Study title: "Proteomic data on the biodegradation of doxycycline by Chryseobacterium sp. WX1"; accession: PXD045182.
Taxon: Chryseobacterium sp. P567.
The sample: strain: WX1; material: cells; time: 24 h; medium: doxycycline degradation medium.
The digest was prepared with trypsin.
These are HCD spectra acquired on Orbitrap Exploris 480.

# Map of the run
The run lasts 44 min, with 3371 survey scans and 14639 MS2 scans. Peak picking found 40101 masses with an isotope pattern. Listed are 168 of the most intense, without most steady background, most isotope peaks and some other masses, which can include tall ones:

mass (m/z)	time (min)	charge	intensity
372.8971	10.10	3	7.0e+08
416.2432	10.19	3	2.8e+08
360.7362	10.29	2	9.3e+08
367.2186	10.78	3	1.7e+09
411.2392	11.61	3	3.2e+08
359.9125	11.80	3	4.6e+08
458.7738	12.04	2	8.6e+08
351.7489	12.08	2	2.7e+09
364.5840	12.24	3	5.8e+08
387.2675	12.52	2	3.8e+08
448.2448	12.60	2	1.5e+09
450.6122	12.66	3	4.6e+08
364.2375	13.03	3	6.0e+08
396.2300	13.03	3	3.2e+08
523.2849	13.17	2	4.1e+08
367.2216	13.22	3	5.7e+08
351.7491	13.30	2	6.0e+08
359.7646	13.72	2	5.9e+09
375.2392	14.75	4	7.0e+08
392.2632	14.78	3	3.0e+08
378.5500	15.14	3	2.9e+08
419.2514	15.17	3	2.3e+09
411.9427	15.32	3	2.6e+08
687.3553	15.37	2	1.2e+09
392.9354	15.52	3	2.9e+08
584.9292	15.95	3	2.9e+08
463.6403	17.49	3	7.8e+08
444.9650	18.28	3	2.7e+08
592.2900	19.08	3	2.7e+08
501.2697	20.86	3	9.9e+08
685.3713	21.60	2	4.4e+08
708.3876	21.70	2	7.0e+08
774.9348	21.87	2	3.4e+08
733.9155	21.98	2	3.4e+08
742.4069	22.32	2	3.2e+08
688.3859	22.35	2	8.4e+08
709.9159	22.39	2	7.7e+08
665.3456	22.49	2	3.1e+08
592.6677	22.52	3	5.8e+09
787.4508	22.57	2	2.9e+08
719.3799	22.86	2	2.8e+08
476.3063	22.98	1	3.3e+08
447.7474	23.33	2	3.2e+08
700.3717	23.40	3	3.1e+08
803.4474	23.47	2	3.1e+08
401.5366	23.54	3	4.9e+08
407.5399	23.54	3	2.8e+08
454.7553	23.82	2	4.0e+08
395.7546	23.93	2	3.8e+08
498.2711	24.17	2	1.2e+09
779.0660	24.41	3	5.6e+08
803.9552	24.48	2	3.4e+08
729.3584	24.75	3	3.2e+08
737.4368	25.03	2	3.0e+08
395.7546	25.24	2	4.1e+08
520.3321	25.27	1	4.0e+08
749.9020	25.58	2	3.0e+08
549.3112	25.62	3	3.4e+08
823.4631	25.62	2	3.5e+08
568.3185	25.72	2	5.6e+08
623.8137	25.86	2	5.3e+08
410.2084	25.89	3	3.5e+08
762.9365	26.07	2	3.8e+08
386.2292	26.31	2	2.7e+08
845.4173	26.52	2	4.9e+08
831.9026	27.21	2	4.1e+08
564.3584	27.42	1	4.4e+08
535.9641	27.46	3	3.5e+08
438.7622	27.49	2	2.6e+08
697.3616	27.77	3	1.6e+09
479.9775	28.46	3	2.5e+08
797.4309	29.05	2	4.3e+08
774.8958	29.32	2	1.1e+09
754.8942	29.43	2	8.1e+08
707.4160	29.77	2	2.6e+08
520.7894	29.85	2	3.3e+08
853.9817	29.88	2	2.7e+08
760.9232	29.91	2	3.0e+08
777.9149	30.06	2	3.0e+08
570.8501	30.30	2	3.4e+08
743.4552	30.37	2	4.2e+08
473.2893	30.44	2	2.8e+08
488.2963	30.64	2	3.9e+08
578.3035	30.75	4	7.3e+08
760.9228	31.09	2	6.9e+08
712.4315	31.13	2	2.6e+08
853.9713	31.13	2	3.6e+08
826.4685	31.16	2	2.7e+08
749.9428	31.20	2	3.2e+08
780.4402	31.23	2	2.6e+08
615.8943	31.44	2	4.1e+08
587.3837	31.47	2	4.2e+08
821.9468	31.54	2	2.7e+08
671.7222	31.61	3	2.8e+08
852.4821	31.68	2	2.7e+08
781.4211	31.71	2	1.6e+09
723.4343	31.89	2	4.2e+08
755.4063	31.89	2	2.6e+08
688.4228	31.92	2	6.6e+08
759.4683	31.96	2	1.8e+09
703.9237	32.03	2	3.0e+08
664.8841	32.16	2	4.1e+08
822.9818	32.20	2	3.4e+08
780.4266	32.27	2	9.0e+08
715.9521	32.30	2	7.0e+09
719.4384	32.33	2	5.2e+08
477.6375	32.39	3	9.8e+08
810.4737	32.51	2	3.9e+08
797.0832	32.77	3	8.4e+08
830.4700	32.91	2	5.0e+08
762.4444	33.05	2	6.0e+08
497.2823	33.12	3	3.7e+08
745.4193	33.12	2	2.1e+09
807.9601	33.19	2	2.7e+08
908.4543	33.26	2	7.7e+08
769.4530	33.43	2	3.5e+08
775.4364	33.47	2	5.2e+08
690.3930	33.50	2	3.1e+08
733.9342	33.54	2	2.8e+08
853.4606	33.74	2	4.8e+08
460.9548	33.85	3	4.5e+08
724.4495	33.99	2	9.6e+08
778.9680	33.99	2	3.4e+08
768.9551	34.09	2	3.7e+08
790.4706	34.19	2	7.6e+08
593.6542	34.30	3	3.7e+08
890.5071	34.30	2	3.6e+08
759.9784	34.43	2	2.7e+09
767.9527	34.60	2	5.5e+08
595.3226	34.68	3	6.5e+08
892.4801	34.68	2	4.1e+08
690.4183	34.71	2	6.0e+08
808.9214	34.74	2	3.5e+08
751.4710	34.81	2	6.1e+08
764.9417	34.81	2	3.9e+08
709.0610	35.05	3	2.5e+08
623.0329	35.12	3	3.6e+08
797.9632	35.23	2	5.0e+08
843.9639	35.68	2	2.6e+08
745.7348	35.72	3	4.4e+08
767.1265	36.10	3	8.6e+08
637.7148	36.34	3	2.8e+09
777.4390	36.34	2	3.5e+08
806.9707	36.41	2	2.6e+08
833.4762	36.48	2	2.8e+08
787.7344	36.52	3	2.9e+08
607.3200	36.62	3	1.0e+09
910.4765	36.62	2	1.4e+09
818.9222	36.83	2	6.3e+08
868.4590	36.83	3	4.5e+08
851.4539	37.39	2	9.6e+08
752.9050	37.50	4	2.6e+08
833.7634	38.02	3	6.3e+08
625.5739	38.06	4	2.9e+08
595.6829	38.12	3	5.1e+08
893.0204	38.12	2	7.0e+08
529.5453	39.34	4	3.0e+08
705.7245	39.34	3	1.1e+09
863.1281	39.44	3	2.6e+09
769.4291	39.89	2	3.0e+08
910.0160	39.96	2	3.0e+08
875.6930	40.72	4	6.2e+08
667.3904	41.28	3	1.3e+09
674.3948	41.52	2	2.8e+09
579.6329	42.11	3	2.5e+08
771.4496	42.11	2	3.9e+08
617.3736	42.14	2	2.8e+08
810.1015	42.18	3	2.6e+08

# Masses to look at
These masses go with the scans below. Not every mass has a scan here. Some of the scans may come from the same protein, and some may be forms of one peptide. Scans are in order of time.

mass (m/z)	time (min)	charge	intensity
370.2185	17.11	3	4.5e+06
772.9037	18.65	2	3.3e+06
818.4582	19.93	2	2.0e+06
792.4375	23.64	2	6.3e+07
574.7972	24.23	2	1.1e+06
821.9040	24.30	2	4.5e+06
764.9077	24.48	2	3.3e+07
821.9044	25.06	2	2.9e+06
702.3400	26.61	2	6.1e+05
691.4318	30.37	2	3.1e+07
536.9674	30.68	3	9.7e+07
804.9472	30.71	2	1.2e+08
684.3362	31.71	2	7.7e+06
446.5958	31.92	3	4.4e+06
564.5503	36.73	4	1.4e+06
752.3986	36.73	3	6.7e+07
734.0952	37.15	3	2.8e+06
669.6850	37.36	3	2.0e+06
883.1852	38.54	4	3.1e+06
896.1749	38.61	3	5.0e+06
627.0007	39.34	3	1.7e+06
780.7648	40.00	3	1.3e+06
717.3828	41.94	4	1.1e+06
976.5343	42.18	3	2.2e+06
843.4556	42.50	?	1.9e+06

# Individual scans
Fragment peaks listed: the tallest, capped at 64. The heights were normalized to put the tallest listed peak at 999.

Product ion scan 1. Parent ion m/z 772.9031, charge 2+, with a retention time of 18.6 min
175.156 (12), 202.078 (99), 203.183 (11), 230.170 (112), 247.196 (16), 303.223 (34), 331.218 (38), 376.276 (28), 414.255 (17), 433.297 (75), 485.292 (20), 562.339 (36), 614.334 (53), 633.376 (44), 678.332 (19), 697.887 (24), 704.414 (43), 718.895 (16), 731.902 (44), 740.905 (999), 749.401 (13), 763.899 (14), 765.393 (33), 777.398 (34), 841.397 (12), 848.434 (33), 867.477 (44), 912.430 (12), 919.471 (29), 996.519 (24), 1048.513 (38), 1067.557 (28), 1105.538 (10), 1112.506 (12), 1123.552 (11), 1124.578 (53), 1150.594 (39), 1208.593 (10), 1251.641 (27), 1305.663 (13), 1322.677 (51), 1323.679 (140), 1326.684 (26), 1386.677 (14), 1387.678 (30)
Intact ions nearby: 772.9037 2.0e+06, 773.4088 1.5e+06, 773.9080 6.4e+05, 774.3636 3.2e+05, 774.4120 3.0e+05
Plausible peptides:
#1 (tmt)-TM(ox)AEYAAEGK(tmt) [99%]
From: (Fe-S)-binding protein (EG352_13750, A0A1Z3W5K4, Chryseobacterium indologenes)
Interpreted peaks: 376.276 (y1); 433.297 (y2); 562.339 (y3); 633.376 (y4); 704.414 (y5); 867.477 (y6); 996.519 (y7); 1067.557 (y8); 331.218 (b1); 678.332 (b4); 841.397 (b5); 912.430 (b6); 1112.506 (b8); 1150.594 (y9-CH4SO); 414.255 (b2-CH4SO); 485.292 (b3-CH4SO); 614.334 (b4-CH4SO); 777.398 (b5-CH4SO); 848.434 (b6-CH4SO); 919.471 (b7-CH4SO); 1048.513 (b8-CH4SO); 1105.538 (b9-CH4SO); 303.223 (a1); 740.905 (p-CH4SO^2); 763.899 (p-H2O^2); 230.170 (tag ion)

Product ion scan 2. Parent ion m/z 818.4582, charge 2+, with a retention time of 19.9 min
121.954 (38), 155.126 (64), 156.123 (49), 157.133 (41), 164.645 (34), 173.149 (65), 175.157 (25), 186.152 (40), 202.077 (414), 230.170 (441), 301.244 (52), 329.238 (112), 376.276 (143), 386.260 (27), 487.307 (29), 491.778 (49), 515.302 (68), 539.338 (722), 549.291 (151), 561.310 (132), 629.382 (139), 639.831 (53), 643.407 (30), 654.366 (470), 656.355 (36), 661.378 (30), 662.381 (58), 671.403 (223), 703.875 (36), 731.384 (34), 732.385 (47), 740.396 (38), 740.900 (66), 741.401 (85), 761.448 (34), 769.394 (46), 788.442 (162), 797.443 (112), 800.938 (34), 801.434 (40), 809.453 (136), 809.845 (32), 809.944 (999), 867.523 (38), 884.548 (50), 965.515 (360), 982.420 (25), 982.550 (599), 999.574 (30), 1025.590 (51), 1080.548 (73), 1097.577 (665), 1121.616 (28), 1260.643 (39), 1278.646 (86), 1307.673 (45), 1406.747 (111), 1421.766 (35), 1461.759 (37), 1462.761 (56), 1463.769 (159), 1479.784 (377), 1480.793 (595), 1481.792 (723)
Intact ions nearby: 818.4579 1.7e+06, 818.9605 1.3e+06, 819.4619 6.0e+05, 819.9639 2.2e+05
Plausible peptides:
#1 (tmt)-VGERPVDDYK(tmt) [99%]
From: TonB-dependent siderophore receptor (EU348_12360, A0A411DNI3, Chryseobacterium indologenes)
Interpreted peaks: 376.276 (y1); 539.338 (y2); 654.366 (y3); 769.394 (y4); 965.515 (y6); 1121.616 (y7); 561.310 (y7^2); 1307.673 (y9); 329.238 (b1); 386.260 (b2); 515.302 (b3); 671.403 (b4); 867.523 (b6); 982.550 (b7); 491.778 (b7^2); 1097.577 (b8); 549.291 (b8^2); 1260.643 (b9); 1080.548 (b8-NH3); 301.244 (a1); 487.307 (a3); 643.407 (a4); 809.453 (p-H2O^2); 809.944 (p-NH3^2); 230.170 (tag ion)

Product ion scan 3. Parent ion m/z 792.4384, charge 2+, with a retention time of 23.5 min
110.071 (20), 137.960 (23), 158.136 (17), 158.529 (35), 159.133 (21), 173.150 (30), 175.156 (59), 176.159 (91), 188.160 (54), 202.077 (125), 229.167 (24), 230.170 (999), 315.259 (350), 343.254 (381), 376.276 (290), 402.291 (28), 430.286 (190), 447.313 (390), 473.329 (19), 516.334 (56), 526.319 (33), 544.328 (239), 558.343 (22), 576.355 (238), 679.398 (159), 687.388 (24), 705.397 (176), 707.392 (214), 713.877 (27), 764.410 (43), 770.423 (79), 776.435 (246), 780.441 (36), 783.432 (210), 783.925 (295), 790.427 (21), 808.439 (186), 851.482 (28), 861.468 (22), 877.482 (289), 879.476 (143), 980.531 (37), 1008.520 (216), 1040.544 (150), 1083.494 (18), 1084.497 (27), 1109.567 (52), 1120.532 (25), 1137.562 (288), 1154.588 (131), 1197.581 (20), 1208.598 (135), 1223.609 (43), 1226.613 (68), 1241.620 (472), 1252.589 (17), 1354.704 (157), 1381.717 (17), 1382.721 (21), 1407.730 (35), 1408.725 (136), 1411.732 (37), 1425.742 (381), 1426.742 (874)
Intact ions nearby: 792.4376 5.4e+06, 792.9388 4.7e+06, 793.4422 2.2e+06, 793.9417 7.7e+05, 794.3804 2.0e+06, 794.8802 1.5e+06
Plausible peptides:
#1 (tmt)-ISNYTAEEAK(tmt) [99%]
From: Ribonuclease Y (rny, A0AAD0YZQ4, Chryseobacterium indologenes)
Interpreted peaks: 376.276 (y1); 447.313 (y2); 576.355 (y3); 705.397 (y4); 776.435 (y5); 877.482 (y6); 1040.544 (y7); 1154.588 (y8); 1241.620 (y9); 343.254 (b1); 430.286 (b2); 544.328 (b3); 707.392 (b4); 808.439 (b5); 879.476 (b6); 1008.520 (b7); 1137.562 (b8); 1208.598 (b9); 558.343 (y3-H2O); 687.388 (y4-H2O); 1223.609 (y9-H2O); 526.319 (b3-H2O); 790.427 (b5-H2O); 861.468 (b6-H2O); 1120.532 (b8-NH3); 315.259 (a1); 402.291 (a2); 516.334 (a3); 679.398 (a4); 780.441 (a5); 851.482 (a6); 1109.567 (a8); 783.432 (p-H2O^2); 783.925 (p-NH3^2); 230.170 (tag ion)

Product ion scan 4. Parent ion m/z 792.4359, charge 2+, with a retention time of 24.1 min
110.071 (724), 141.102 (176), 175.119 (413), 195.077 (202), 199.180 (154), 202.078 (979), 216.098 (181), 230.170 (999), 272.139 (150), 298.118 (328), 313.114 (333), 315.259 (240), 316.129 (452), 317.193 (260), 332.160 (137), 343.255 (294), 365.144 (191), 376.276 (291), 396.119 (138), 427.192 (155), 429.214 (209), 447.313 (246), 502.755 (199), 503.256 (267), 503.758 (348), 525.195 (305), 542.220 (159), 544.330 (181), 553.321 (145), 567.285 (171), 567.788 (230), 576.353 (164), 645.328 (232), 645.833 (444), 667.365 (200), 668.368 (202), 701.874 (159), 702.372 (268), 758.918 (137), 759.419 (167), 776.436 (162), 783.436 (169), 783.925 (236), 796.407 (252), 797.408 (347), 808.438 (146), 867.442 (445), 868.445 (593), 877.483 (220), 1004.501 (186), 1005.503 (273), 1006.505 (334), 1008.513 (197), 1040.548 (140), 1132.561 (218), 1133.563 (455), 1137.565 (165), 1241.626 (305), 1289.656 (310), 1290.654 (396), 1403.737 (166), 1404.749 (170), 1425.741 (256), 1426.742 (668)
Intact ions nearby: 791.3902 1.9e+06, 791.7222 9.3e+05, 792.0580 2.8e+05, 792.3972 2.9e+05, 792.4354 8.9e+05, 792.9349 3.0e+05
The same precursor as scan 3. Shared peaks include scan 3's b8, y1, y2, y3, y5, y6, y7 and y9.
Plausible peptides:
#1 (tmt)-ISNYTAEEAK(tmt) [99%]
From: Ribonuclease Y (rny, A0AAD0YZQ4, Chryseobacterium indologenes)
Interpreted peaks: 376.276 (y1); 447.313 (y2); 576.353 (y3); 776.436 (y5); 877.483 (y6); 1040.548 (y7); 1241.626 (y9); 343.255 (b1); 544.330 (b3); 808.438 (b5); 1008.513 (b7); 1137.565 (b8); 315.259 (a1); 783.436 (p-H2O^2); 783.925 (p-NH3^2); 230.170 (tag ion)

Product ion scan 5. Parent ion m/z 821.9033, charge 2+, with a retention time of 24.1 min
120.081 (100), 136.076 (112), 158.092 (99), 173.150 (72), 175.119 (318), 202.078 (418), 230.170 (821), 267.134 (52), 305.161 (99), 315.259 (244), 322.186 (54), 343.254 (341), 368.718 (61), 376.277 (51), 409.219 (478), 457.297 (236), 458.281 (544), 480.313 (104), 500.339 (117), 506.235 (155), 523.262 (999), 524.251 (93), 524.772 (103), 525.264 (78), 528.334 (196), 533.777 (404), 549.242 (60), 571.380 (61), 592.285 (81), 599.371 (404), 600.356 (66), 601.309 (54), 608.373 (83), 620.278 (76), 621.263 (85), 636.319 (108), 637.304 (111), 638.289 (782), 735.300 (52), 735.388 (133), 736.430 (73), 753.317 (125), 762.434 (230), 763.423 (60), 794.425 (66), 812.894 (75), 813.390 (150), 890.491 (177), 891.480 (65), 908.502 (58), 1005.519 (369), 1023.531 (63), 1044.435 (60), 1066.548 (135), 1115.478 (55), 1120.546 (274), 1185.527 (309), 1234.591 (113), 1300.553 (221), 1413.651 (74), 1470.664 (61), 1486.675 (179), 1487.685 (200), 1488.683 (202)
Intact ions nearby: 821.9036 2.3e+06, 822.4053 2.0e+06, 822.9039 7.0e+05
Plausible peptides:
#1 (tmt)-LNAAYQN(deam)N(deam)NSFR [95%]
From: TonB-dependent siderophore receptor (EU348_12360, A0A411DNI3, Chryseobacterium indologenes)
Interpreted peaks: 175.119 (y1); 322.186 (y2); 409.219 (y3); 523.262 (y4); 638.289 (y5); 753.317 (y6); 1044.435 (y8); 1115.478 (y9); 1300.553 (y11); 343.254 (b1); 457.297 (b2); 528.334 (b3); 599.371 (b4); 762.434 (b5); 890.491 (b6); 1005.519 (b7); 1120.546 (b8); 1234.591 (b9); 158.092 (y1-NH3); 305.161 (y2-NH3); 506.235 (y4-NH3); 620.278 (y5-H2O); 621.263 (y5-NH3); 735.300 (y6-H2O); 315.259 (a1); 500.339 (a3); 571.380 (a4); 812.894 (p-H2O^2); 813.390 (p-NH3^2); 120.081 (immonium F); 136.076 (immonium Y); 230.170 (tag ion)

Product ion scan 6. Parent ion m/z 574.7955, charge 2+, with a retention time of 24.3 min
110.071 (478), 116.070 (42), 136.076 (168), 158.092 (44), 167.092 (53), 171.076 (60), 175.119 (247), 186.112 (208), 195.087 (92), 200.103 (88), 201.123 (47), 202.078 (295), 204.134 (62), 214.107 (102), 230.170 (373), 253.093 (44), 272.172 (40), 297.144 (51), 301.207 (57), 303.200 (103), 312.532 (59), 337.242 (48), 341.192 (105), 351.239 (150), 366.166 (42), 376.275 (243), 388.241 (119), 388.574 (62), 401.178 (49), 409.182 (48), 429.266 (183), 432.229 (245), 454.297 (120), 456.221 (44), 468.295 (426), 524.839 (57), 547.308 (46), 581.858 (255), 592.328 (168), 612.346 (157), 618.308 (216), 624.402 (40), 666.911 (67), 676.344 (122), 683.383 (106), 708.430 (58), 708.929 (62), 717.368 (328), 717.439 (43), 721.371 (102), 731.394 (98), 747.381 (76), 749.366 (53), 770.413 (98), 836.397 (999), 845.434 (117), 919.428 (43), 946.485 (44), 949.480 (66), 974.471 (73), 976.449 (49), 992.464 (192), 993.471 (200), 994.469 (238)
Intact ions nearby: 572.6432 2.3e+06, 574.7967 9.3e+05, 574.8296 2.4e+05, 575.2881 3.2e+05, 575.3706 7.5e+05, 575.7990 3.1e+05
Plausible peptides:
#1 (tmt)-SDWLNER [95%]
From: TonB-dependent siderophore receptor (EU348_12360, A0A411DNI3, Chryseobacterium indologenes)
Interpreted peaks: 175.119 (y1); 717.368 (y5); 432.229 (b2); 618.308 (b3); 731.394 (b4); 845.434 (b5); 974.471 (b6); 158.092 (y1-NH3); 401.178 (y3-NH3); 946.485 (a6); 230.170 (tag ion)

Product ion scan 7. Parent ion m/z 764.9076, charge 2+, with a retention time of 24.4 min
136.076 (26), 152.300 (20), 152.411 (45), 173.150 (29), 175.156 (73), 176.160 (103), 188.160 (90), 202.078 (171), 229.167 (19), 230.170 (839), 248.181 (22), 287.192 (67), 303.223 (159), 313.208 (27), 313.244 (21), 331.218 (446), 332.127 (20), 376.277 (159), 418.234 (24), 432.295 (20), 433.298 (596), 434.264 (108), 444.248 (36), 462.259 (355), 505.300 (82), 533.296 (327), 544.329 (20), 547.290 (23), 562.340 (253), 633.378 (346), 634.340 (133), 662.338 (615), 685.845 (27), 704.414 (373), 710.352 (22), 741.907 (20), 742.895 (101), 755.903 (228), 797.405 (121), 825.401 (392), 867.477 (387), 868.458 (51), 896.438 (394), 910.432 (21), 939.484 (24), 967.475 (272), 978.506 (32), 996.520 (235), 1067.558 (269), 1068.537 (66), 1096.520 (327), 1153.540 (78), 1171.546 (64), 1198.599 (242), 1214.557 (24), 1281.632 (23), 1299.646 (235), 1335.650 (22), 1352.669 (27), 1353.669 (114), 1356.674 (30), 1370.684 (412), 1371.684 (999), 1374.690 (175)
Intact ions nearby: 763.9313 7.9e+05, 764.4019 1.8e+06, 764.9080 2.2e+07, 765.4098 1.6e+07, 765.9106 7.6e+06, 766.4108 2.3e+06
Compared with scan 1, the neutral mass is about 15.99 Da lighter. The peaks in common include scan 1's y1, y2, y3, y4, y5, y6, y7 and y8. Shifted by that mass: scan 1's b4 to 662.338, b5 to 825.401, b6 to 896.438, b8 to 1096.520.
Plausible peptides:
#1 (tmt)-TMAEYAAEGK(tmt) [99%]
From: (Fe-S)-binding protein (EG352_13750, A0A1Z3W5K4, Chryseobacterium indologenes)
Interpreted peaks: 376.277 (y1); 433.298 (y2); 562.340 (y3); 633.378 (y4); 704.414 (y5); 867.477 (y6); 996.520 (y7); 1067.558 (y8); 1198.599 (y9); 331.218 (b1); 462.259 (b2); 533.296 (b3); 662.338 (b4); 825.401 (b5); 896.438 (b6); 967.475 (b7); 1096.520 (b8); 1153.540 (b9); 544.329 (y3-H2O); 978.506 (y7-H2O); 444.248 (b2-H2O); 303.223 (a1); 434.264 (a2); 505.300 (a3); 634.340 (a4); 797.405 (a5); 939.484 (a7); 755.903 (p-H2O^2); 332.127 (internal MAE); 136.076 (immonium Y); 230.170 (tag ion)

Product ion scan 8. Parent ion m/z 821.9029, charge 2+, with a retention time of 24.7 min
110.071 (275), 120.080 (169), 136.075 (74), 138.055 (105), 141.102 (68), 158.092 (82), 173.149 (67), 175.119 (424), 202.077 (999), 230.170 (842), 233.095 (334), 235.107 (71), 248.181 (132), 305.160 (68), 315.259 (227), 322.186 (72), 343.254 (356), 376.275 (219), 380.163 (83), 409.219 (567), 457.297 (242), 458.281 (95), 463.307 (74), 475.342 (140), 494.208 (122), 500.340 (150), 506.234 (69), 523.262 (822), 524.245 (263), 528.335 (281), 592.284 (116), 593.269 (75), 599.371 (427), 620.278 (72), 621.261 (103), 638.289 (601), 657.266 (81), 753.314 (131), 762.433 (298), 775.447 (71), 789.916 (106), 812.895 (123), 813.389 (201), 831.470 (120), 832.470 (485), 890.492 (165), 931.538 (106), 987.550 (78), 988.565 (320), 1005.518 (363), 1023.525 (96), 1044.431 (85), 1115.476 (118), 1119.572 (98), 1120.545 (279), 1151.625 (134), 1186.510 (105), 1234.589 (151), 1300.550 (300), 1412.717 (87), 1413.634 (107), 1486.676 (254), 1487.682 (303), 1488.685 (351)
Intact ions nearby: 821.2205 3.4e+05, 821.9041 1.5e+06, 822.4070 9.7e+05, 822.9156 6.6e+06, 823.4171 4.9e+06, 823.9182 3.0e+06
The same precursor as scan 5. Recurring here: scan 5's y2, y3, y4, y5, y6, y8, y9 and y11.
Plausible peptides:
#1 (tmt)-LNAAYQN(deam)N(deam)NSFR [70%]
#2 (tmt)-LNAAYQN(deam)NN(deam)SFR [25%]
The fragments leave the site open.
From: TonB-dependent siderophore receptor (EU348_12360, A0A411DNI3, Chryseobacterium indologenes)
Interpreted peaks (top candidate): 175.119 (y1); 322.186 (y2); 409.219 (y3); 523.262 (y4); 638.289 (y5); 753.314 (y6); 1044.431 (y8); 1115.476 (y9); 1186.510 (y10); 1300.550 (y11); 343.254 (b1); 457.297 (b2); 528.335 (b3); 599.371 (b4); 762.433 (b5); 890.492 (b6); 1005.518 (b7); 1120.545 (b8); 1234.589 (b9); 158.092 (y1-NH3); 305.160 (y2-NH3); 506.234 (y4-NH3); 620.278 (y5-H2O); 621.261 (y5-NH3); 315.259 (a1); 500.340 (a3); 812.895 (p-H2O^2); 813.389 (p-NH3^2); 235.107 (internal AY); 120.080 (immonium F); 136.075 (immonium Y); 230.170 (tag ion)

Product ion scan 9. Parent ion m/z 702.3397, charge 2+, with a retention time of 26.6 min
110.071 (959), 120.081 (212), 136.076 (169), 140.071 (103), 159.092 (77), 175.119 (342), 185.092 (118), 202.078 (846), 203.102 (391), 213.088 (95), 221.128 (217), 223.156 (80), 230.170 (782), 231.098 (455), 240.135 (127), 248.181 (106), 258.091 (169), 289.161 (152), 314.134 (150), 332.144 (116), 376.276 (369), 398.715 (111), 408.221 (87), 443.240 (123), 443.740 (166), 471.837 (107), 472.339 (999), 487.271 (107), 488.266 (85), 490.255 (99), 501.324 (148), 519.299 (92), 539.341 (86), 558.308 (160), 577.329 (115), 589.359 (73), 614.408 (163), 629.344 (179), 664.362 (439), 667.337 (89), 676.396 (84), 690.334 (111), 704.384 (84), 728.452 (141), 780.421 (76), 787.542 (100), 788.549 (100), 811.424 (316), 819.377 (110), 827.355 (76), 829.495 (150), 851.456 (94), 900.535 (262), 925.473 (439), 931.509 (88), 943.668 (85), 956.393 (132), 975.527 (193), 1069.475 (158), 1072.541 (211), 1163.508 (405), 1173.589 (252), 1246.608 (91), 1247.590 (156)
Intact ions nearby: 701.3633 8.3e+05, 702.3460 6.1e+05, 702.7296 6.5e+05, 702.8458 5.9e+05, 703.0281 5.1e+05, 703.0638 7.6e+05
Plausible peptides:
#1 TETFNFSTTVTR [90%]
From: TonB-dependent siderophore receptor (EU348_12360, A0A411DNI3, Chryseobacterium indologenes)
Interpreted peaks: 175.119 (y1); 577.329 (y5); 664.362 (y6); 811.424 (y7); 925.473 (y8); 1072.541 (y9); 1173.589 (y10); 231.098 (b2); 332.144 (b3); 827.355 (b7); 213.088 (b2-H2O); 314.134 (b3-H2O); 203.102 (a2); 120.081 (immonium F)

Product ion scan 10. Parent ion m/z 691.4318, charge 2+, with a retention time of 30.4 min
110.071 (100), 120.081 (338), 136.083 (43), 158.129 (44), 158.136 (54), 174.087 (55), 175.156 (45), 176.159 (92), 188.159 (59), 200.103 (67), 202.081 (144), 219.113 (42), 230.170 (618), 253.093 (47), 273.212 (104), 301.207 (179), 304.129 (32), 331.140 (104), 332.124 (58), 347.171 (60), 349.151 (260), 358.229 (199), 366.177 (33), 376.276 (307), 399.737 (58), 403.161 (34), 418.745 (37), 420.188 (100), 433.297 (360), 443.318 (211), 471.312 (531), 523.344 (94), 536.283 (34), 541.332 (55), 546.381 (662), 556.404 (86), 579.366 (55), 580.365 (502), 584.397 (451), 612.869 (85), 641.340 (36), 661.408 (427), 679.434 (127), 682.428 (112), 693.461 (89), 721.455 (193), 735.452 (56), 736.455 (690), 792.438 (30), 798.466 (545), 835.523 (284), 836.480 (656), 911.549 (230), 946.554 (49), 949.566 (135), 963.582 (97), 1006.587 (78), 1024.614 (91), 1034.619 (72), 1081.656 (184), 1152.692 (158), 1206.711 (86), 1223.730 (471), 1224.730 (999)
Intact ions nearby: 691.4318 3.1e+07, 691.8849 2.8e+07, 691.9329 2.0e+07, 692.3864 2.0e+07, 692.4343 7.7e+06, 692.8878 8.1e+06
Plausible peptides:
#1 (tmt)-AGLLHDIGK(tmt) [99%]
From: Ribonuclease Y (rny, A0AAD0YZQ4, Chryseobacterium indologenes)
Interpreted peaks: 376.276 (y1); 433.297 (y2); 546.381 (y3); 661.408 (y4); 798.466 (y5); 399.737 (y5^2); 911.549 (y6); 1081.656 (y8); 541.332 (y8^2); 301.207 (b1); 358.229 (b2); 471.312 (b3); 584.397 (b4); 721.455 (b5); 836.480 (b6); 418.745 (b6^2); 949.566 (b7); 1006.587 (b8); 273.212 (a1); 443.318 (a3); 556.404 (a4); 693.461 (a5); 682.428 (p-H2O^2); 253.093 (internal HD); 366.177 (internal LHD); 110.071 (immonium H); 230.170 (tag ion)

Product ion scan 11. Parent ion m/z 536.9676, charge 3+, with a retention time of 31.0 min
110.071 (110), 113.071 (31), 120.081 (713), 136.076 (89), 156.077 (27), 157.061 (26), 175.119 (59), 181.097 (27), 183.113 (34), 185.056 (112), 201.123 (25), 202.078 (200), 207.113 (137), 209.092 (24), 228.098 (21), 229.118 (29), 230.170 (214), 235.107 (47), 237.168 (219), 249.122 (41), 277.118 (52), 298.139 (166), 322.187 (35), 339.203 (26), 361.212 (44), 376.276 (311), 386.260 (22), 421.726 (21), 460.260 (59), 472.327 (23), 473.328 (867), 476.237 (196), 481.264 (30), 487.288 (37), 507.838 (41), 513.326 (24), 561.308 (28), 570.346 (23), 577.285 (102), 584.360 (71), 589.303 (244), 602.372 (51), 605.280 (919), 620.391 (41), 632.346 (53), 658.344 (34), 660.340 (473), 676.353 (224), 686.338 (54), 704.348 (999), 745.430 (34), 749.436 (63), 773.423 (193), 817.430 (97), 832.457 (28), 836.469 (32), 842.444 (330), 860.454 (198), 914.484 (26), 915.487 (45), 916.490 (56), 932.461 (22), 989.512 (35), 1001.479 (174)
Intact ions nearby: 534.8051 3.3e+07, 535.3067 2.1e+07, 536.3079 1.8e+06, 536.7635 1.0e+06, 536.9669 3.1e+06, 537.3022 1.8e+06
Plausible peptides:
#1 (tmt)-TEEALSFEPK(tmt) [99%]
From: (Fe-S)-binding protein (EG352_13750, A0A1Z3W5K4, Chryseobacterium indologenes)
Interpreted peaks: 376.276 (y1); 473.328 (y2); 237.168 (y2^2); 602.372 (y3); 749.436 (y4); 836.469 (y5); 460.260 (b2); 589.303 (b3); 660.340 (b4); 773.423 (b5); 860.454 (b6); 584.360 (y3-H2O); 842.444 (b6-H2O); 989.512 (b7-H2O); 561.308 (a3); 632.346 (a4); 745.430 (a5); 832.457 (a6); 183.113 (internal LS-H2O); 201.123 (internal LS); 207.113 (internal SF-CO); 235.107 (internal SF); 249.122 (internal FE-CO); 277.118 (internal FE); 120.081 (immonium F); 230.170 (tag ion)

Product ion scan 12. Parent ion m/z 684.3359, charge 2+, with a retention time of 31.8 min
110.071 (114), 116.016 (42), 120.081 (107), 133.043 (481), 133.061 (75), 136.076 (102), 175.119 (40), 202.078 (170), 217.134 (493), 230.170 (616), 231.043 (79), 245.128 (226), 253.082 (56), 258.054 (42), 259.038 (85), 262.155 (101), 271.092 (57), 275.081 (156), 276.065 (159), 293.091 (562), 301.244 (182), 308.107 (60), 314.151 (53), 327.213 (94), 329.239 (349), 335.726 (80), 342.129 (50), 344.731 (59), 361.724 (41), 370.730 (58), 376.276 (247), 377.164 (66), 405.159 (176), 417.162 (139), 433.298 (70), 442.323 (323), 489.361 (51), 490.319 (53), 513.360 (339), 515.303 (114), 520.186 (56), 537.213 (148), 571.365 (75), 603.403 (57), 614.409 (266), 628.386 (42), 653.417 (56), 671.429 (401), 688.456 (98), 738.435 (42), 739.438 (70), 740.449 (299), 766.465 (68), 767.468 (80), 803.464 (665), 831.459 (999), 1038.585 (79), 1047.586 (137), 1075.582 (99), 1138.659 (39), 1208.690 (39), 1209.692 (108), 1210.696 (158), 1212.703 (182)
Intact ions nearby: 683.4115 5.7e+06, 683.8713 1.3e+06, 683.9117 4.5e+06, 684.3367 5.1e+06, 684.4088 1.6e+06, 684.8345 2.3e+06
Plausible peptides:
#1 (tmt)-VIATGC(cam)PFC(cam)N [99%]
From: (Fe-S)-binding protein (EG352_13750, A0A1Z3W5K4, Chryseobacterium indologenes)
Interpreted peaks: 133.061 (y1); 293.091 (y2); 537.213 (y4); 329.239 (b1); 442.323 (b2); 513.360 (b3); 614.409 (b4); 671.429 (b5); 831.459 (b6); 1075.582 (b8); 275.081 (y2-H2O); 276.065 (y2-NH3); 520.186 (y4-NH3); 653.417 (b5-H2O); 301.244 (a1); 803.464 (a6); 1047.586 (a8); 405.159 (internal C(cam)PF); 120.081 (immonium F); 133.043 (immonium C(cam)); 230.170 (tag ion)

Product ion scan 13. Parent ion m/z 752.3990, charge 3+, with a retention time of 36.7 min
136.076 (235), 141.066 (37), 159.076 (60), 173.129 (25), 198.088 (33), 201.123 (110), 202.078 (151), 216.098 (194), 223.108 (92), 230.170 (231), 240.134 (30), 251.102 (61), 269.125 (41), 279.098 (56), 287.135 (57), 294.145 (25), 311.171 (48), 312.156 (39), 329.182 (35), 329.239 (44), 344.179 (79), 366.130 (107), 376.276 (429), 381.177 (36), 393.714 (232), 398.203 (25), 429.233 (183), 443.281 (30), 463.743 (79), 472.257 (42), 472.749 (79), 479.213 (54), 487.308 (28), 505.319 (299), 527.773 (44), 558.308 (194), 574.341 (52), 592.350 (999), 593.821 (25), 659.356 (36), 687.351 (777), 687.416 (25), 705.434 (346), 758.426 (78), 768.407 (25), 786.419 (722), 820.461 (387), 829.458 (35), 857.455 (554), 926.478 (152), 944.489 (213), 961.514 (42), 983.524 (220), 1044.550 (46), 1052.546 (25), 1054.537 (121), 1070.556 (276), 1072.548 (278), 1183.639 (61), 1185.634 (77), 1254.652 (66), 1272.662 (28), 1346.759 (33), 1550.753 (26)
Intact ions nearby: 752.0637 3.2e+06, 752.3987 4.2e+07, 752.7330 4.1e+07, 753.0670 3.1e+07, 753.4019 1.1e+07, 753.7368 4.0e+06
Plausible peptides:
#1 (tmt)-VNDEVASQLSYDISEK(tmt) [99%]
From: Ribonuclease Y (rny, A0AAD0YZQ4, Chryseobacterium indologenes)
Interpreted peaks: 376.276 (y1); 505.319 (y2); 592.350 (y3); 705.434 (y4); 820.461 (y5); 983.524 (y6); 1070.556 (y7); 1183.639 (y8); 329.239 (b1); 443.281 (b2); 558.308 (b3); 687.351 (b4); 786.419 (b5); 857.455 (b6); 944.489 (b7); 1072.548 (b8); 1185.634 (b9); 1272.662 (b10); 1550.753 (b12); 487.308 (y2-H2O); 574.341 (y3-H2O); 1052.546 (y7-H2O); 768.407 (b5-H2O); 926.478 (b7-H2O); 1054.537 (b8-H2O); 1254.652 (b10-H2O); 659.356 (a4); 758.426 (a5); 829.458 (a6); 1044.550 (a8); 141.066 (internal AS-H2O); 159.076 (internal AS); 173.129 (internal LS-CO); 198.088 (internal SQ-H2O); 201.123 (internal LS); 216.098 (internal SQ); 223.108 (internal SY-CO); 251.102 (internal SY); 269.125 (internal ASQ-H2O); 279.098 (internal YD); 287.135 (internal ASQ); 311.171 (internal SQL-H2O); 329.182 (internal SQL); 366.130 (internal SYD); 479.213 (internal LSYD); 136.076 (immonium Y); 230.170 (tag ion)

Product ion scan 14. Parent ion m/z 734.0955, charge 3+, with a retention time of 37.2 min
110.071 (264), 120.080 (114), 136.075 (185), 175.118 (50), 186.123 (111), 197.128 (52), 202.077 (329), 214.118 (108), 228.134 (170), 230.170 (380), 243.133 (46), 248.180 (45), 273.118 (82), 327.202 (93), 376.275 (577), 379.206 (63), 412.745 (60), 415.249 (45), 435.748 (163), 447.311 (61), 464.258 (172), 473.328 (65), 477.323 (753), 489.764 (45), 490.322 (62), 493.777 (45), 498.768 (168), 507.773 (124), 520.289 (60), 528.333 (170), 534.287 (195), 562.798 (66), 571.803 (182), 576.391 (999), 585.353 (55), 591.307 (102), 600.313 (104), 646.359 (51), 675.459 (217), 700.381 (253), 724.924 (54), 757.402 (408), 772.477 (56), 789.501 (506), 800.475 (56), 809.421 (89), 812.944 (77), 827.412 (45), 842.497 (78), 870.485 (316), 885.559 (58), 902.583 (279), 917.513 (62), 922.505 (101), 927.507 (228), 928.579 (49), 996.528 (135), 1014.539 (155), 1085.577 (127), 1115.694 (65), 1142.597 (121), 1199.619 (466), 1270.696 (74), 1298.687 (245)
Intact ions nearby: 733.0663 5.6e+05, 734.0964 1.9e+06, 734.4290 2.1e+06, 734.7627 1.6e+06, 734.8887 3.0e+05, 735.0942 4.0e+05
Plausible peptides:
#1 (tmt)-QGIGDGLGSAGGVINVVTK(tmt) [99%]
From: TonB-dependent siderophore receptor (EU348_12360, A0A411DNI3, Chryseobacterium indologenes)
Interpreted peaks: 376.275 (y1); 477.323 (y2); 576.391 (y3); 675.459 (y4); 789.501 (y5); 902.583 (y6); 1115.694 (y9); 415.249 (b2); 528.333 (b3); 585.353 (b4); 700.381 (b5); 757.402 (b6); 870.485 (b7); 927.507 (b8); 1014.539 (b9); 1085.577 (b10); 1142.597 (b11); 1199.619 (b12); 1298.687 (b13); 772.477 (y5-NH3); 885.559 (y6-NH3); 996.528 (b9-H2O); 842.497 (a7); 1270.696 (a13); 186.123 (internal NV-CO); 214.118 (internal NV); 228.134 (internal IN); 273.118 (internal GSAG); 327.202 (internal VIN); 230.170 (tag ion)

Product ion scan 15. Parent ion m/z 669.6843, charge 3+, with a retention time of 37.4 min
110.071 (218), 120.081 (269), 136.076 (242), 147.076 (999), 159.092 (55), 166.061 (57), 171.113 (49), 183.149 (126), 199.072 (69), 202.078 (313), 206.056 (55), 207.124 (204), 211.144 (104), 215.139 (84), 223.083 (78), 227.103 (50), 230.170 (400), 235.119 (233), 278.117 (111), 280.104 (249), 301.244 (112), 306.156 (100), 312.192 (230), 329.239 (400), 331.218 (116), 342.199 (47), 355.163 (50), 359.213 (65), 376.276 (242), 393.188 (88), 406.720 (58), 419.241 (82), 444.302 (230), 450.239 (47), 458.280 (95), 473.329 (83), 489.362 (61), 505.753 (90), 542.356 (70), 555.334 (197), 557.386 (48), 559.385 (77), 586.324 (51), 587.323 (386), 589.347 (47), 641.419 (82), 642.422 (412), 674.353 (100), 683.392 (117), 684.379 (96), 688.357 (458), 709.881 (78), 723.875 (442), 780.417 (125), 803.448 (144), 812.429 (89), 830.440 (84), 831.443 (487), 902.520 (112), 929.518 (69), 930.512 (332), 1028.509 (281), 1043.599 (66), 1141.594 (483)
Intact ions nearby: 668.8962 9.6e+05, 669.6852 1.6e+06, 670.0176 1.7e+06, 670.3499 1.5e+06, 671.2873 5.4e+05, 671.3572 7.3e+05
Plausible peptides:
#1 (tmt)-VPEQESELPHALLGMQ [99%]
From: Ribonuclease Y (rny, A0AAD0YZQ4, Chryseobacterium indologenes)
Interpreted peaks: 147.076 (y1); 278.117 (y2); 329.239 (b1); 555.334 (b3); 683.392 (b4); 812.429 (b5); 1028.509 (b7); 1141.594 (b8); 688.357 (b10^2); 723.875 (b11^2); 780.417 (b12^2); 301.244 (a1); 306.156 (internal PHA); 355.163 (internal PEQ); 419.241 (internal LPHA); 589.347 (internal PHALLG); 110.071 (immonium H); 230.170 (tag ion)

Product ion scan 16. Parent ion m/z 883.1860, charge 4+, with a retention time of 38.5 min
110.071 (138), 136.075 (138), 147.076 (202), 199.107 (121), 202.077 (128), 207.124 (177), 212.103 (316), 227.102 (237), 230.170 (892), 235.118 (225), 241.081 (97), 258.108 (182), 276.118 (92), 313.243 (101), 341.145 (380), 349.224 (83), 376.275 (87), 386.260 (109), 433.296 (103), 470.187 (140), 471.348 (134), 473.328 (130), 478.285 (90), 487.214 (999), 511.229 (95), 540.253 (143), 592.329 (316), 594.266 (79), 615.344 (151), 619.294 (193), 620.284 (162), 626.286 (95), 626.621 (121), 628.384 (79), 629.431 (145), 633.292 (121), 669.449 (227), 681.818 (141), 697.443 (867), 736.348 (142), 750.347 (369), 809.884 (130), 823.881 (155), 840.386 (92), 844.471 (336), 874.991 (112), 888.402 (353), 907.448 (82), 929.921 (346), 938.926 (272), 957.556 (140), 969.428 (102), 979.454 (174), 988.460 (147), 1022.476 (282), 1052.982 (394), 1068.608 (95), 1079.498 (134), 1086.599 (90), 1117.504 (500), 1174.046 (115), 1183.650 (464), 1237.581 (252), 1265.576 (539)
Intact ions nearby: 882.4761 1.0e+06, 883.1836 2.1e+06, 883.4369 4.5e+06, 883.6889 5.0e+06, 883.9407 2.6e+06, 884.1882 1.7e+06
Plausible peptides:
#1 (tmt)-FTHYEDGWPHFETVEELPELK(tmt)PNEQ [99%]
From: Uncharacterized protein (EU348_17760, A0A411DRC7, Chryseobacterium indologenes)
Interpreted peaks: 147.076 (y1); 276.118 (y2); 487.214 (y4); 844.471 (y5); 957.556 (y6); 1086.599 (y7); 1183.650 (y8); 592.329 (y8^2); 478.285 (b2); 615.344 (b3); 907.448 (b5); 1022.476 (b6); 1079.498 (b7); 540.253 (b7^2); 1265.576 (b8); 633.292 (b8^2); 681.818 (b9^2); 750.347 (b10^2); 823.881 (b11^2); 888.402 (b12^2); 938.926 (b13^2); 626.286 (b13^3); 988.460 (b14^2); 1052.982 (b15^2); 1117.504 (b16^2); 1174.046 (b17^2); 258.108 (y2-H2O); 470.187 (y4-NH3); 929.921 (b13-H2O^2); 979.454 (b14-H2O^2); 1237.581 (a8); 199.107 (internal PE-CO); 207.124 (internal PH-CO); 212.103 (internal PN); 227.102 (internal PE); 235.118 (internal PH); 341.145 (internal PNE); 471.348 (internal LK(tmt)); 511.229 (internal PHFE); 697.443 (internal PELK(tmt)); 110.071 (immonium H); 136.075 (immonium Y); 230.170 (tag ion); 626.621 (b13^3 isotope)

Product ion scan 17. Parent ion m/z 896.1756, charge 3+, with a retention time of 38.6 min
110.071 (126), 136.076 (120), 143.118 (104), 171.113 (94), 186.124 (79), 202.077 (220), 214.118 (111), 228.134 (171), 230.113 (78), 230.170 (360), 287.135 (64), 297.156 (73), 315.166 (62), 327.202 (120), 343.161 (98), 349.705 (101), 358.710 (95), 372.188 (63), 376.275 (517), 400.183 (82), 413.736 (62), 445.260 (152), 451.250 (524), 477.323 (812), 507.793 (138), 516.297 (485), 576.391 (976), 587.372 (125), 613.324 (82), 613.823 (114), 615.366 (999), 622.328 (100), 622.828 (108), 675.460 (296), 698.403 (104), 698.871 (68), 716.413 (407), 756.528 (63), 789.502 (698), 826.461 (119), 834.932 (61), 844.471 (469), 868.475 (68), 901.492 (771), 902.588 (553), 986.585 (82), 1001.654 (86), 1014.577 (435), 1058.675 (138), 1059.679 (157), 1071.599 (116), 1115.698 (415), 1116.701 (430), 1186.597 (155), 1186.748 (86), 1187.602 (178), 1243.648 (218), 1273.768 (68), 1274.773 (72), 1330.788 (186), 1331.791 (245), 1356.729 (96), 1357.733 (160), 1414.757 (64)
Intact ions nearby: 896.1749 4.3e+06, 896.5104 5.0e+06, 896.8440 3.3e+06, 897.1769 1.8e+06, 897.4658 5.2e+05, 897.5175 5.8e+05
Relative to scan 14, this peptide measures about 486.24 Da heavier. The peaks in common include scan 14's y1, y2, y3, y4, y5, y6 and y9. Shifted by that mass: that scan's b2 to 901.492 (b8 here), b3 to 1014.577 (b9 here), b4 to 1071.599 (b10 here), b6 to 1243.648 (b12 here), b7 to 1356.729 (b13 here).
Plausible peptides:
#1 (tmt)-GSAAVTQGIGDGLGSAGGVINVVTK(tmt) [99%]
From: TonB-dependent siderophore receptor (EU348_12360, A0A411DNI3, Chryseobacterium indologenes)
Interpreted peaks: 376.275 (y1); 477.323 (y2); 576.391 (y3); 675.460 (y4); 789.502 (y5); 902.588 (y6); 1001.654 (y7); 1058.675 (y8); 1115.698 (y9); 1273.768 (y11); 1330.788 (y12); 445.260 (b3); 516.297 (b4); 615.366 (b5); 716.413 (b6); 844.471 (b7); 901.492 (b8); 1014.577 (b9); 1071.599 (b10); 1243.648 (b12); 1356.729 (b13); 698.403 (b6-H2O); 826.461 (b7-H2O); 587.372 (a5); 986.585 (a9); 143.118 (internal AV-CO); 171.113 (internal AV); 186.124 (internal NV-CO); 214.118 (internal NV); 228.134 (internal IN); 230.113 (internal TQ); 287.135 (internal TQG); 315.166 (internal GLGS); 327.202 (internal VIN); 343.161 (internal GIGD); 230.170 (tag ion); 1059.679 (y8 isotope); 1116.701 (y9 isotope); 1274.773 (y11 isotope); 1331.791 (y12 isotope)

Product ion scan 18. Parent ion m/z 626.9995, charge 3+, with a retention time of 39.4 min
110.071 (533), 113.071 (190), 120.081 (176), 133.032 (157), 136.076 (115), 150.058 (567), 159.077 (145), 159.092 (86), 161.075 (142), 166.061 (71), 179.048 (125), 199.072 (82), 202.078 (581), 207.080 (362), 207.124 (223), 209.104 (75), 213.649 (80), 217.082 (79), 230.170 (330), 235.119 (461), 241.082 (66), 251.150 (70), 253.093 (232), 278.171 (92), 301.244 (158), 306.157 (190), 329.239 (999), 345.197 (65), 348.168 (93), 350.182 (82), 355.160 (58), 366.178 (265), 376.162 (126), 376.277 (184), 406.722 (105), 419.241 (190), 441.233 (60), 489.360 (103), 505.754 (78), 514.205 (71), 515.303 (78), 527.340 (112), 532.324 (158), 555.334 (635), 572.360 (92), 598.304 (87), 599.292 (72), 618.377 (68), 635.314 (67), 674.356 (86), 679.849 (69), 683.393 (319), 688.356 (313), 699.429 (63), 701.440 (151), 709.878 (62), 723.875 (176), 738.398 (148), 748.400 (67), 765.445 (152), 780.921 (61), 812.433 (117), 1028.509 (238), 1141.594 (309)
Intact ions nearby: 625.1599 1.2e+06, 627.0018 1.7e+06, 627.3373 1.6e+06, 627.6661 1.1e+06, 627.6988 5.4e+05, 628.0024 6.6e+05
Compared with scan 15, the neutral mass is about 128.05 Da lighter. Recurring here: that scan's b1, b3, b4, b5, b7, b8, b10^2 and b11^2. Shifted by that mass: that scan's y2 to 150.058 (y1 here).
Plausible peptides:
#1 (tmt)-VPEQESELPHALLGM [99%]
From: Ribonuclease Y (rny, A0AAD0YZQ4, Chryseobacterium indologenes)
Interpreted peaks: 150.058 (y1); 207.080 (y2); 738.398 (y7); 329.239 (b1); 555.334 (b3); 683.393 (b4); 812.433 (b5); 1028.509 (b7); 1141.594 (b8); 688.356 (b10^2); 723.875 (b11^2); 679.849 (b10-NH3^2); 301.244 (a1); 527.340 (a3); 199.072 (internal ES-H2O); 207.124 (internal PH-CO); 209.104 (internal HA); 217.082 (internal ES); 235.119 (internal PH); 306.157 (internal PHA); 355.160 (internal PEQ); 419.241 (internal LPHA); 532.324 (internal PHALL); 110.071 (immonium H); 230.170 (tag ion)

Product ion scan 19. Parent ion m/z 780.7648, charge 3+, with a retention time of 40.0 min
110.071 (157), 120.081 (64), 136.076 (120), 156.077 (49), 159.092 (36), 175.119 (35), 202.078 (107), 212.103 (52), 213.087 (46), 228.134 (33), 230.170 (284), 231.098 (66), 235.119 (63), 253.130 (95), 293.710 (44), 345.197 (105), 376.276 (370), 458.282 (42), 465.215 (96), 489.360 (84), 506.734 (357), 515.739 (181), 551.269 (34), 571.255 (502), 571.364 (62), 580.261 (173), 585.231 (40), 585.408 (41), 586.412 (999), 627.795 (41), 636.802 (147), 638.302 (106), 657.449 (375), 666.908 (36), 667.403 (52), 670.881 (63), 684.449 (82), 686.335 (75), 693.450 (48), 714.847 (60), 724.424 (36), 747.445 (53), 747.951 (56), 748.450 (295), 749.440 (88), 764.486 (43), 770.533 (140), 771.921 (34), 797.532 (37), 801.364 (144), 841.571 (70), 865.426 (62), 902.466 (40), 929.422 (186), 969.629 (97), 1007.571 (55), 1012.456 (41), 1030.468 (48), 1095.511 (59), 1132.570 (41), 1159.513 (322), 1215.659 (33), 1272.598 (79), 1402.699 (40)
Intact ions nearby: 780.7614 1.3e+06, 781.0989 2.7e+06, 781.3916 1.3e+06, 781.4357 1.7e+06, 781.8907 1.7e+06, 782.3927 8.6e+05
Plausible peptides:
#1 (tmt)-M(ox)SSSYQTEIVGAALAPLK(tmt) [99%]
From: TonB-dependent siderophore receptor (EU348_12360, A0A411DNI3, Chryseobacterium indologenes)
Interpreted peaks: 376.276 (y1); 489.360 (y2); 586.412 (y3); 293.710 (y3^2); 657.449 (y4); 770.533 (y5); 841.571 (y6); 969.629 (y8); 551.269 (b3); 638.302 (b4); 801.364 (b5); 929.422 (b6); 1030.468 (b7); 1159.513 (b8); 1272.598 (b9); 865.426 (b6-CH4SO); 1012.456 (b7-H2O); 1095.511 (b8-CH4SO); 213.087 (internal TE-H2O); 228.134 (internal VGA); 231.098 (internal TE); 136.076 (immonium Y); 230.170 (tag ion)

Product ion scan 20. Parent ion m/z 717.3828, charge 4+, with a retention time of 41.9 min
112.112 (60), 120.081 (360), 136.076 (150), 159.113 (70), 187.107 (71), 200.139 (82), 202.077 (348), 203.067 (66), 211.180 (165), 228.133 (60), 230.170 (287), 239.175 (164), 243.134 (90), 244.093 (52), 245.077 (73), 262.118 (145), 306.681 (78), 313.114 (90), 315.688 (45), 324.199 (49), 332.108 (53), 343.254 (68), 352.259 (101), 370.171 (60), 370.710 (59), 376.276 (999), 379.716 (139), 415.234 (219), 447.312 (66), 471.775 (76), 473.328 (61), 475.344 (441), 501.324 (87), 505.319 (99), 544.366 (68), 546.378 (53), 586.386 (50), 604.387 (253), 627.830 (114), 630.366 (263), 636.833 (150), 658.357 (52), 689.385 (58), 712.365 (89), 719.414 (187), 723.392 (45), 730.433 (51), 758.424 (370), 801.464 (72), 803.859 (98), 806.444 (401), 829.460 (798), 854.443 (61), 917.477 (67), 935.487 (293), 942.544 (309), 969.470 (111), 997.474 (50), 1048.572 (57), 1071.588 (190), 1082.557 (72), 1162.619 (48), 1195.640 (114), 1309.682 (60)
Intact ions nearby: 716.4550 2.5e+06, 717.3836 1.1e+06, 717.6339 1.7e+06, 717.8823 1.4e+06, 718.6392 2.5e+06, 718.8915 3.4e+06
Plausible peptides:
#1 (tmt)-IGTEQAIENSVSVFNIESDEVK(tmt) [99%]
From: Ribonuclease Y (rny, A0AAD0YZQ4, Chryseobacterium indologenes)
Interpreted peaks: 376.276 (y1); 475.344 (y2); 604.387 (y3); 719.414 (y4); 806.444 (y5); 935.487 (y6); 1048.572 (y7); 1162.619 (y8); 1309.682 (y9); 343.254 (b1); 501.324 (b3); 630.366 (b4); 758.424 (b5); 829.460 (b6); 942.544 (b7); 1071.588 (b8); 917.477 (y6-H2O); 473.328 (a3); 730.433 (a5); 801.464 (a6); 159.113 (internal SV-CO); 187.107 (internal SV); 200.139 (internal NI-CO); 203.067 (internal SD); 228.133 (internal NI); 243.134 (internal IE); 244.093 (internal EN); 245.077 (internal DE); 262.118 (internal FN); 332.108 (internal ESD); 120.081 (immonium F); 230.170 (tag ion)

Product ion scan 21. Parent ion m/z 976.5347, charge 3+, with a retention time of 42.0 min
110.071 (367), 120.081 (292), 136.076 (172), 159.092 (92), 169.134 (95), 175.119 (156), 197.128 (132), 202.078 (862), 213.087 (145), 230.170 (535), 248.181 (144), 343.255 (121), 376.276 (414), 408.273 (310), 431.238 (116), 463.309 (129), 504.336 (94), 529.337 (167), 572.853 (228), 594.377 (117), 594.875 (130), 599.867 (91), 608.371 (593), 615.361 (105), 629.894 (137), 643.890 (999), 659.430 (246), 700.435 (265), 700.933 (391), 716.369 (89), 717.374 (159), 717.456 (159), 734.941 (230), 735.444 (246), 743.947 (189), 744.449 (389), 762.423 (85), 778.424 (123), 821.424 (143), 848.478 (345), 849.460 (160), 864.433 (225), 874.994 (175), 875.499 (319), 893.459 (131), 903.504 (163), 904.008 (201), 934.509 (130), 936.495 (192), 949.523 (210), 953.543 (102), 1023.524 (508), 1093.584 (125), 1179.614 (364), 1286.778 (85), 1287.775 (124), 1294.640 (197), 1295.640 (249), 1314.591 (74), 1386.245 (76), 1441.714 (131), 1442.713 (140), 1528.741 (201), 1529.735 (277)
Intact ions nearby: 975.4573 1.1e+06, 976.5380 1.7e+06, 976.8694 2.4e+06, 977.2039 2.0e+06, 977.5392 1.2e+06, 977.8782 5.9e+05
Plausible peptides:
#1 (tmt)-LK(tmt)DLESAALSFDGVSSAYAIQAGR [99%]
From: Ribonuclease Y (rny, A0AAD0YZQ4, Chryseobacterium indologenes)
Interpreted peaks: 175.119 (y1); 431.238 (y4); 615.361 (y6); 778.424 (y7); 849.460 (y8); 936.495 (y9); 1023.524 (y10); 1179.614 (y12); 1294.640 (y13); 1441.714 (y14); 1528.741 (y15); 821.424 (y16^2); 343.255 (b1); 408.273 (b3^2); 529.337 (b5^2); 572.853 (b6^2); 608.371 (b7^2); 1286.778 (b8); 643.890 (b8^2); 700.435 (b9^2); 743.947 (b10^2); 874.994 (b12^2); 903.504 (b13^2); 599.867 (b7-NH3^2); 734.941 (b10-H2O^2); 735.444 (b10-NH3^2); 120.081 (immonium F); 136.076 (immonium Y); 230.170 (tag ion); 700.933 (b9^2 isotope); 875.499 (b12^2 isotope); 904.008 (b13^2 isotope); 1287.775 (b8 isotope); 1295.640 (y13 isotope); 1442.713 (y14 isotope); 1529.735 (y15 isotope)

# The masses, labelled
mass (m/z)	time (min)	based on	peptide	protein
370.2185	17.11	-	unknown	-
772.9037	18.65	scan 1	(tmt)-TM(ox)AEYAAEGK(tmt)	(Fe-S)-binding protein (A0A1Z3W5K4)
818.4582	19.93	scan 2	(tmt)-VGERPVDDYK(tmt)	TonB-dependent siderophore receptor (A0A411DNI3)
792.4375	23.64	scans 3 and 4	(tmt)-ISNYTAEEAK(tmt)	rny
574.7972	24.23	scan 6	(tmt)-SDWLNER	TonB-dependent siderophore receptor (A0A411DNI3)
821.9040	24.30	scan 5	(tmt)-LNAAYQN(deam)N(deam)NSFR	TonB-dependent siderophore receptor (A0A411DNI3)
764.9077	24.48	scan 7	(tmt)-TMAEYAAEGK(tmt)	(Fe-S)-binding protein (A0A1Z3W5K4)
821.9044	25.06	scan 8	(tmt)-LNAAYQN(deam)N(deam)NSFR (site uncertain)	TonB-dependent siderophore receptor (A0A411DNI3)
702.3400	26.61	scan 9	TETFNFSTTVTR	TonB-dependent siderophore receptor (A0A411DNI3)
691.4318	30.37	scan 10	(tmt)-AGLLHDIGK(tmt)	rny
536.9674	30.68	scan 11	(tmt)-TEEALSFEPK(tmt)	(Fe-S)-binding protein (A0A1Z3W5K4)
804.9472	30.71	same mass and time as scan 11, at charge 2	(tmt)-TEEALSFEPK(tmt)	(Fe-S)-binding protein (A0A1Z3W5K4)
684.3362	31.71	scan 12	(tmt)-VIATGC(cam)PFC(cam)N	(Fe-S)-binding protein (A0A1Z3W5K4)
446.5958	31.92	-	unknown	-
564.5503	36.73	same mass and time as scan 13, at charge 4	(tmt)-VNDEVASQLSYDISEK(tmt)	rny
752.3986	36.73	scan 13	(tmt)-VNDEVASQLSYDISEK(tmt)	rny
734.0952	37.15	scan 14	(tmt)-QGIGDGLGSAGGVINVVTK(tmt)	TonB-dependent siderophore receptor (A0A411DNI3)
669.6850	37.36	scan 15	(tmt)-VPEQESELPHALLGMQ	rny
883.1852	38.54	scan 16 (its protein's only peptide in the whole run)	(tmt)-FTHYEDGWPHFETVEELPELK(tmt)PNEQ	Uncharacterized protein (A0A411DRC7) (rests on one peptide)
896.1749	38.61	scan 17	(tmt)-GSAAVTQGIGDGLGSAGGVINVVTK(tmt)	TonB-dependent siderophore receptor (A0A411DNI3)
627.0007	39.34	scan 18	(tmt)-VPEQESELPHALLGM	rny
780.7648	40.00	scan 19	(tmt)-M(ox)SSSYQTEIVGAALAPLK(tmt)	TonB-dependent siderophore receptor (A0A411DNI3)
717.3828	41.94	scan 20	(tmt)-IGTEQAIENSVSVFNIESDEVK(tmt)	rny
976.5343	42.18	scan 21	(tmt)-LK(tmt)DLESAALSFDGVSSAYAIQAGR	rny
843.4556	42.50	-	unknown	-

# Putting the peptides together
- Scans 1, 7, 11 and 12: 3 peptides of (Fe-S)-binding protein (EG352_13750, A0A1Z3W5K4, Chryseobacterium indologenes). These scans cover residues 7-16 and 211-230 of its 261 residues.
- Scans 2, 5, 6, 8, 9, 14, 17 and 19: 7 peptides of TonB-dependent siderophore receptor (EU348_12360, A0A411DNI3, Chryseobacterium indologenes). These scans cover residues 145-169, 209-220, 290-301, 314-331, 517-523 and 633-642 of its 723 residues.
- Scans 3, 4, 10, 13, 15, 18, 20 and 21: 7 peptides of Ribonuclease Y (rny, A0AAD0YZQ4, Chryseobacterium indologenes). These scans cover residues 149-158, 203-224, 366-390, 447-470 and 481-496 of its 522 residues.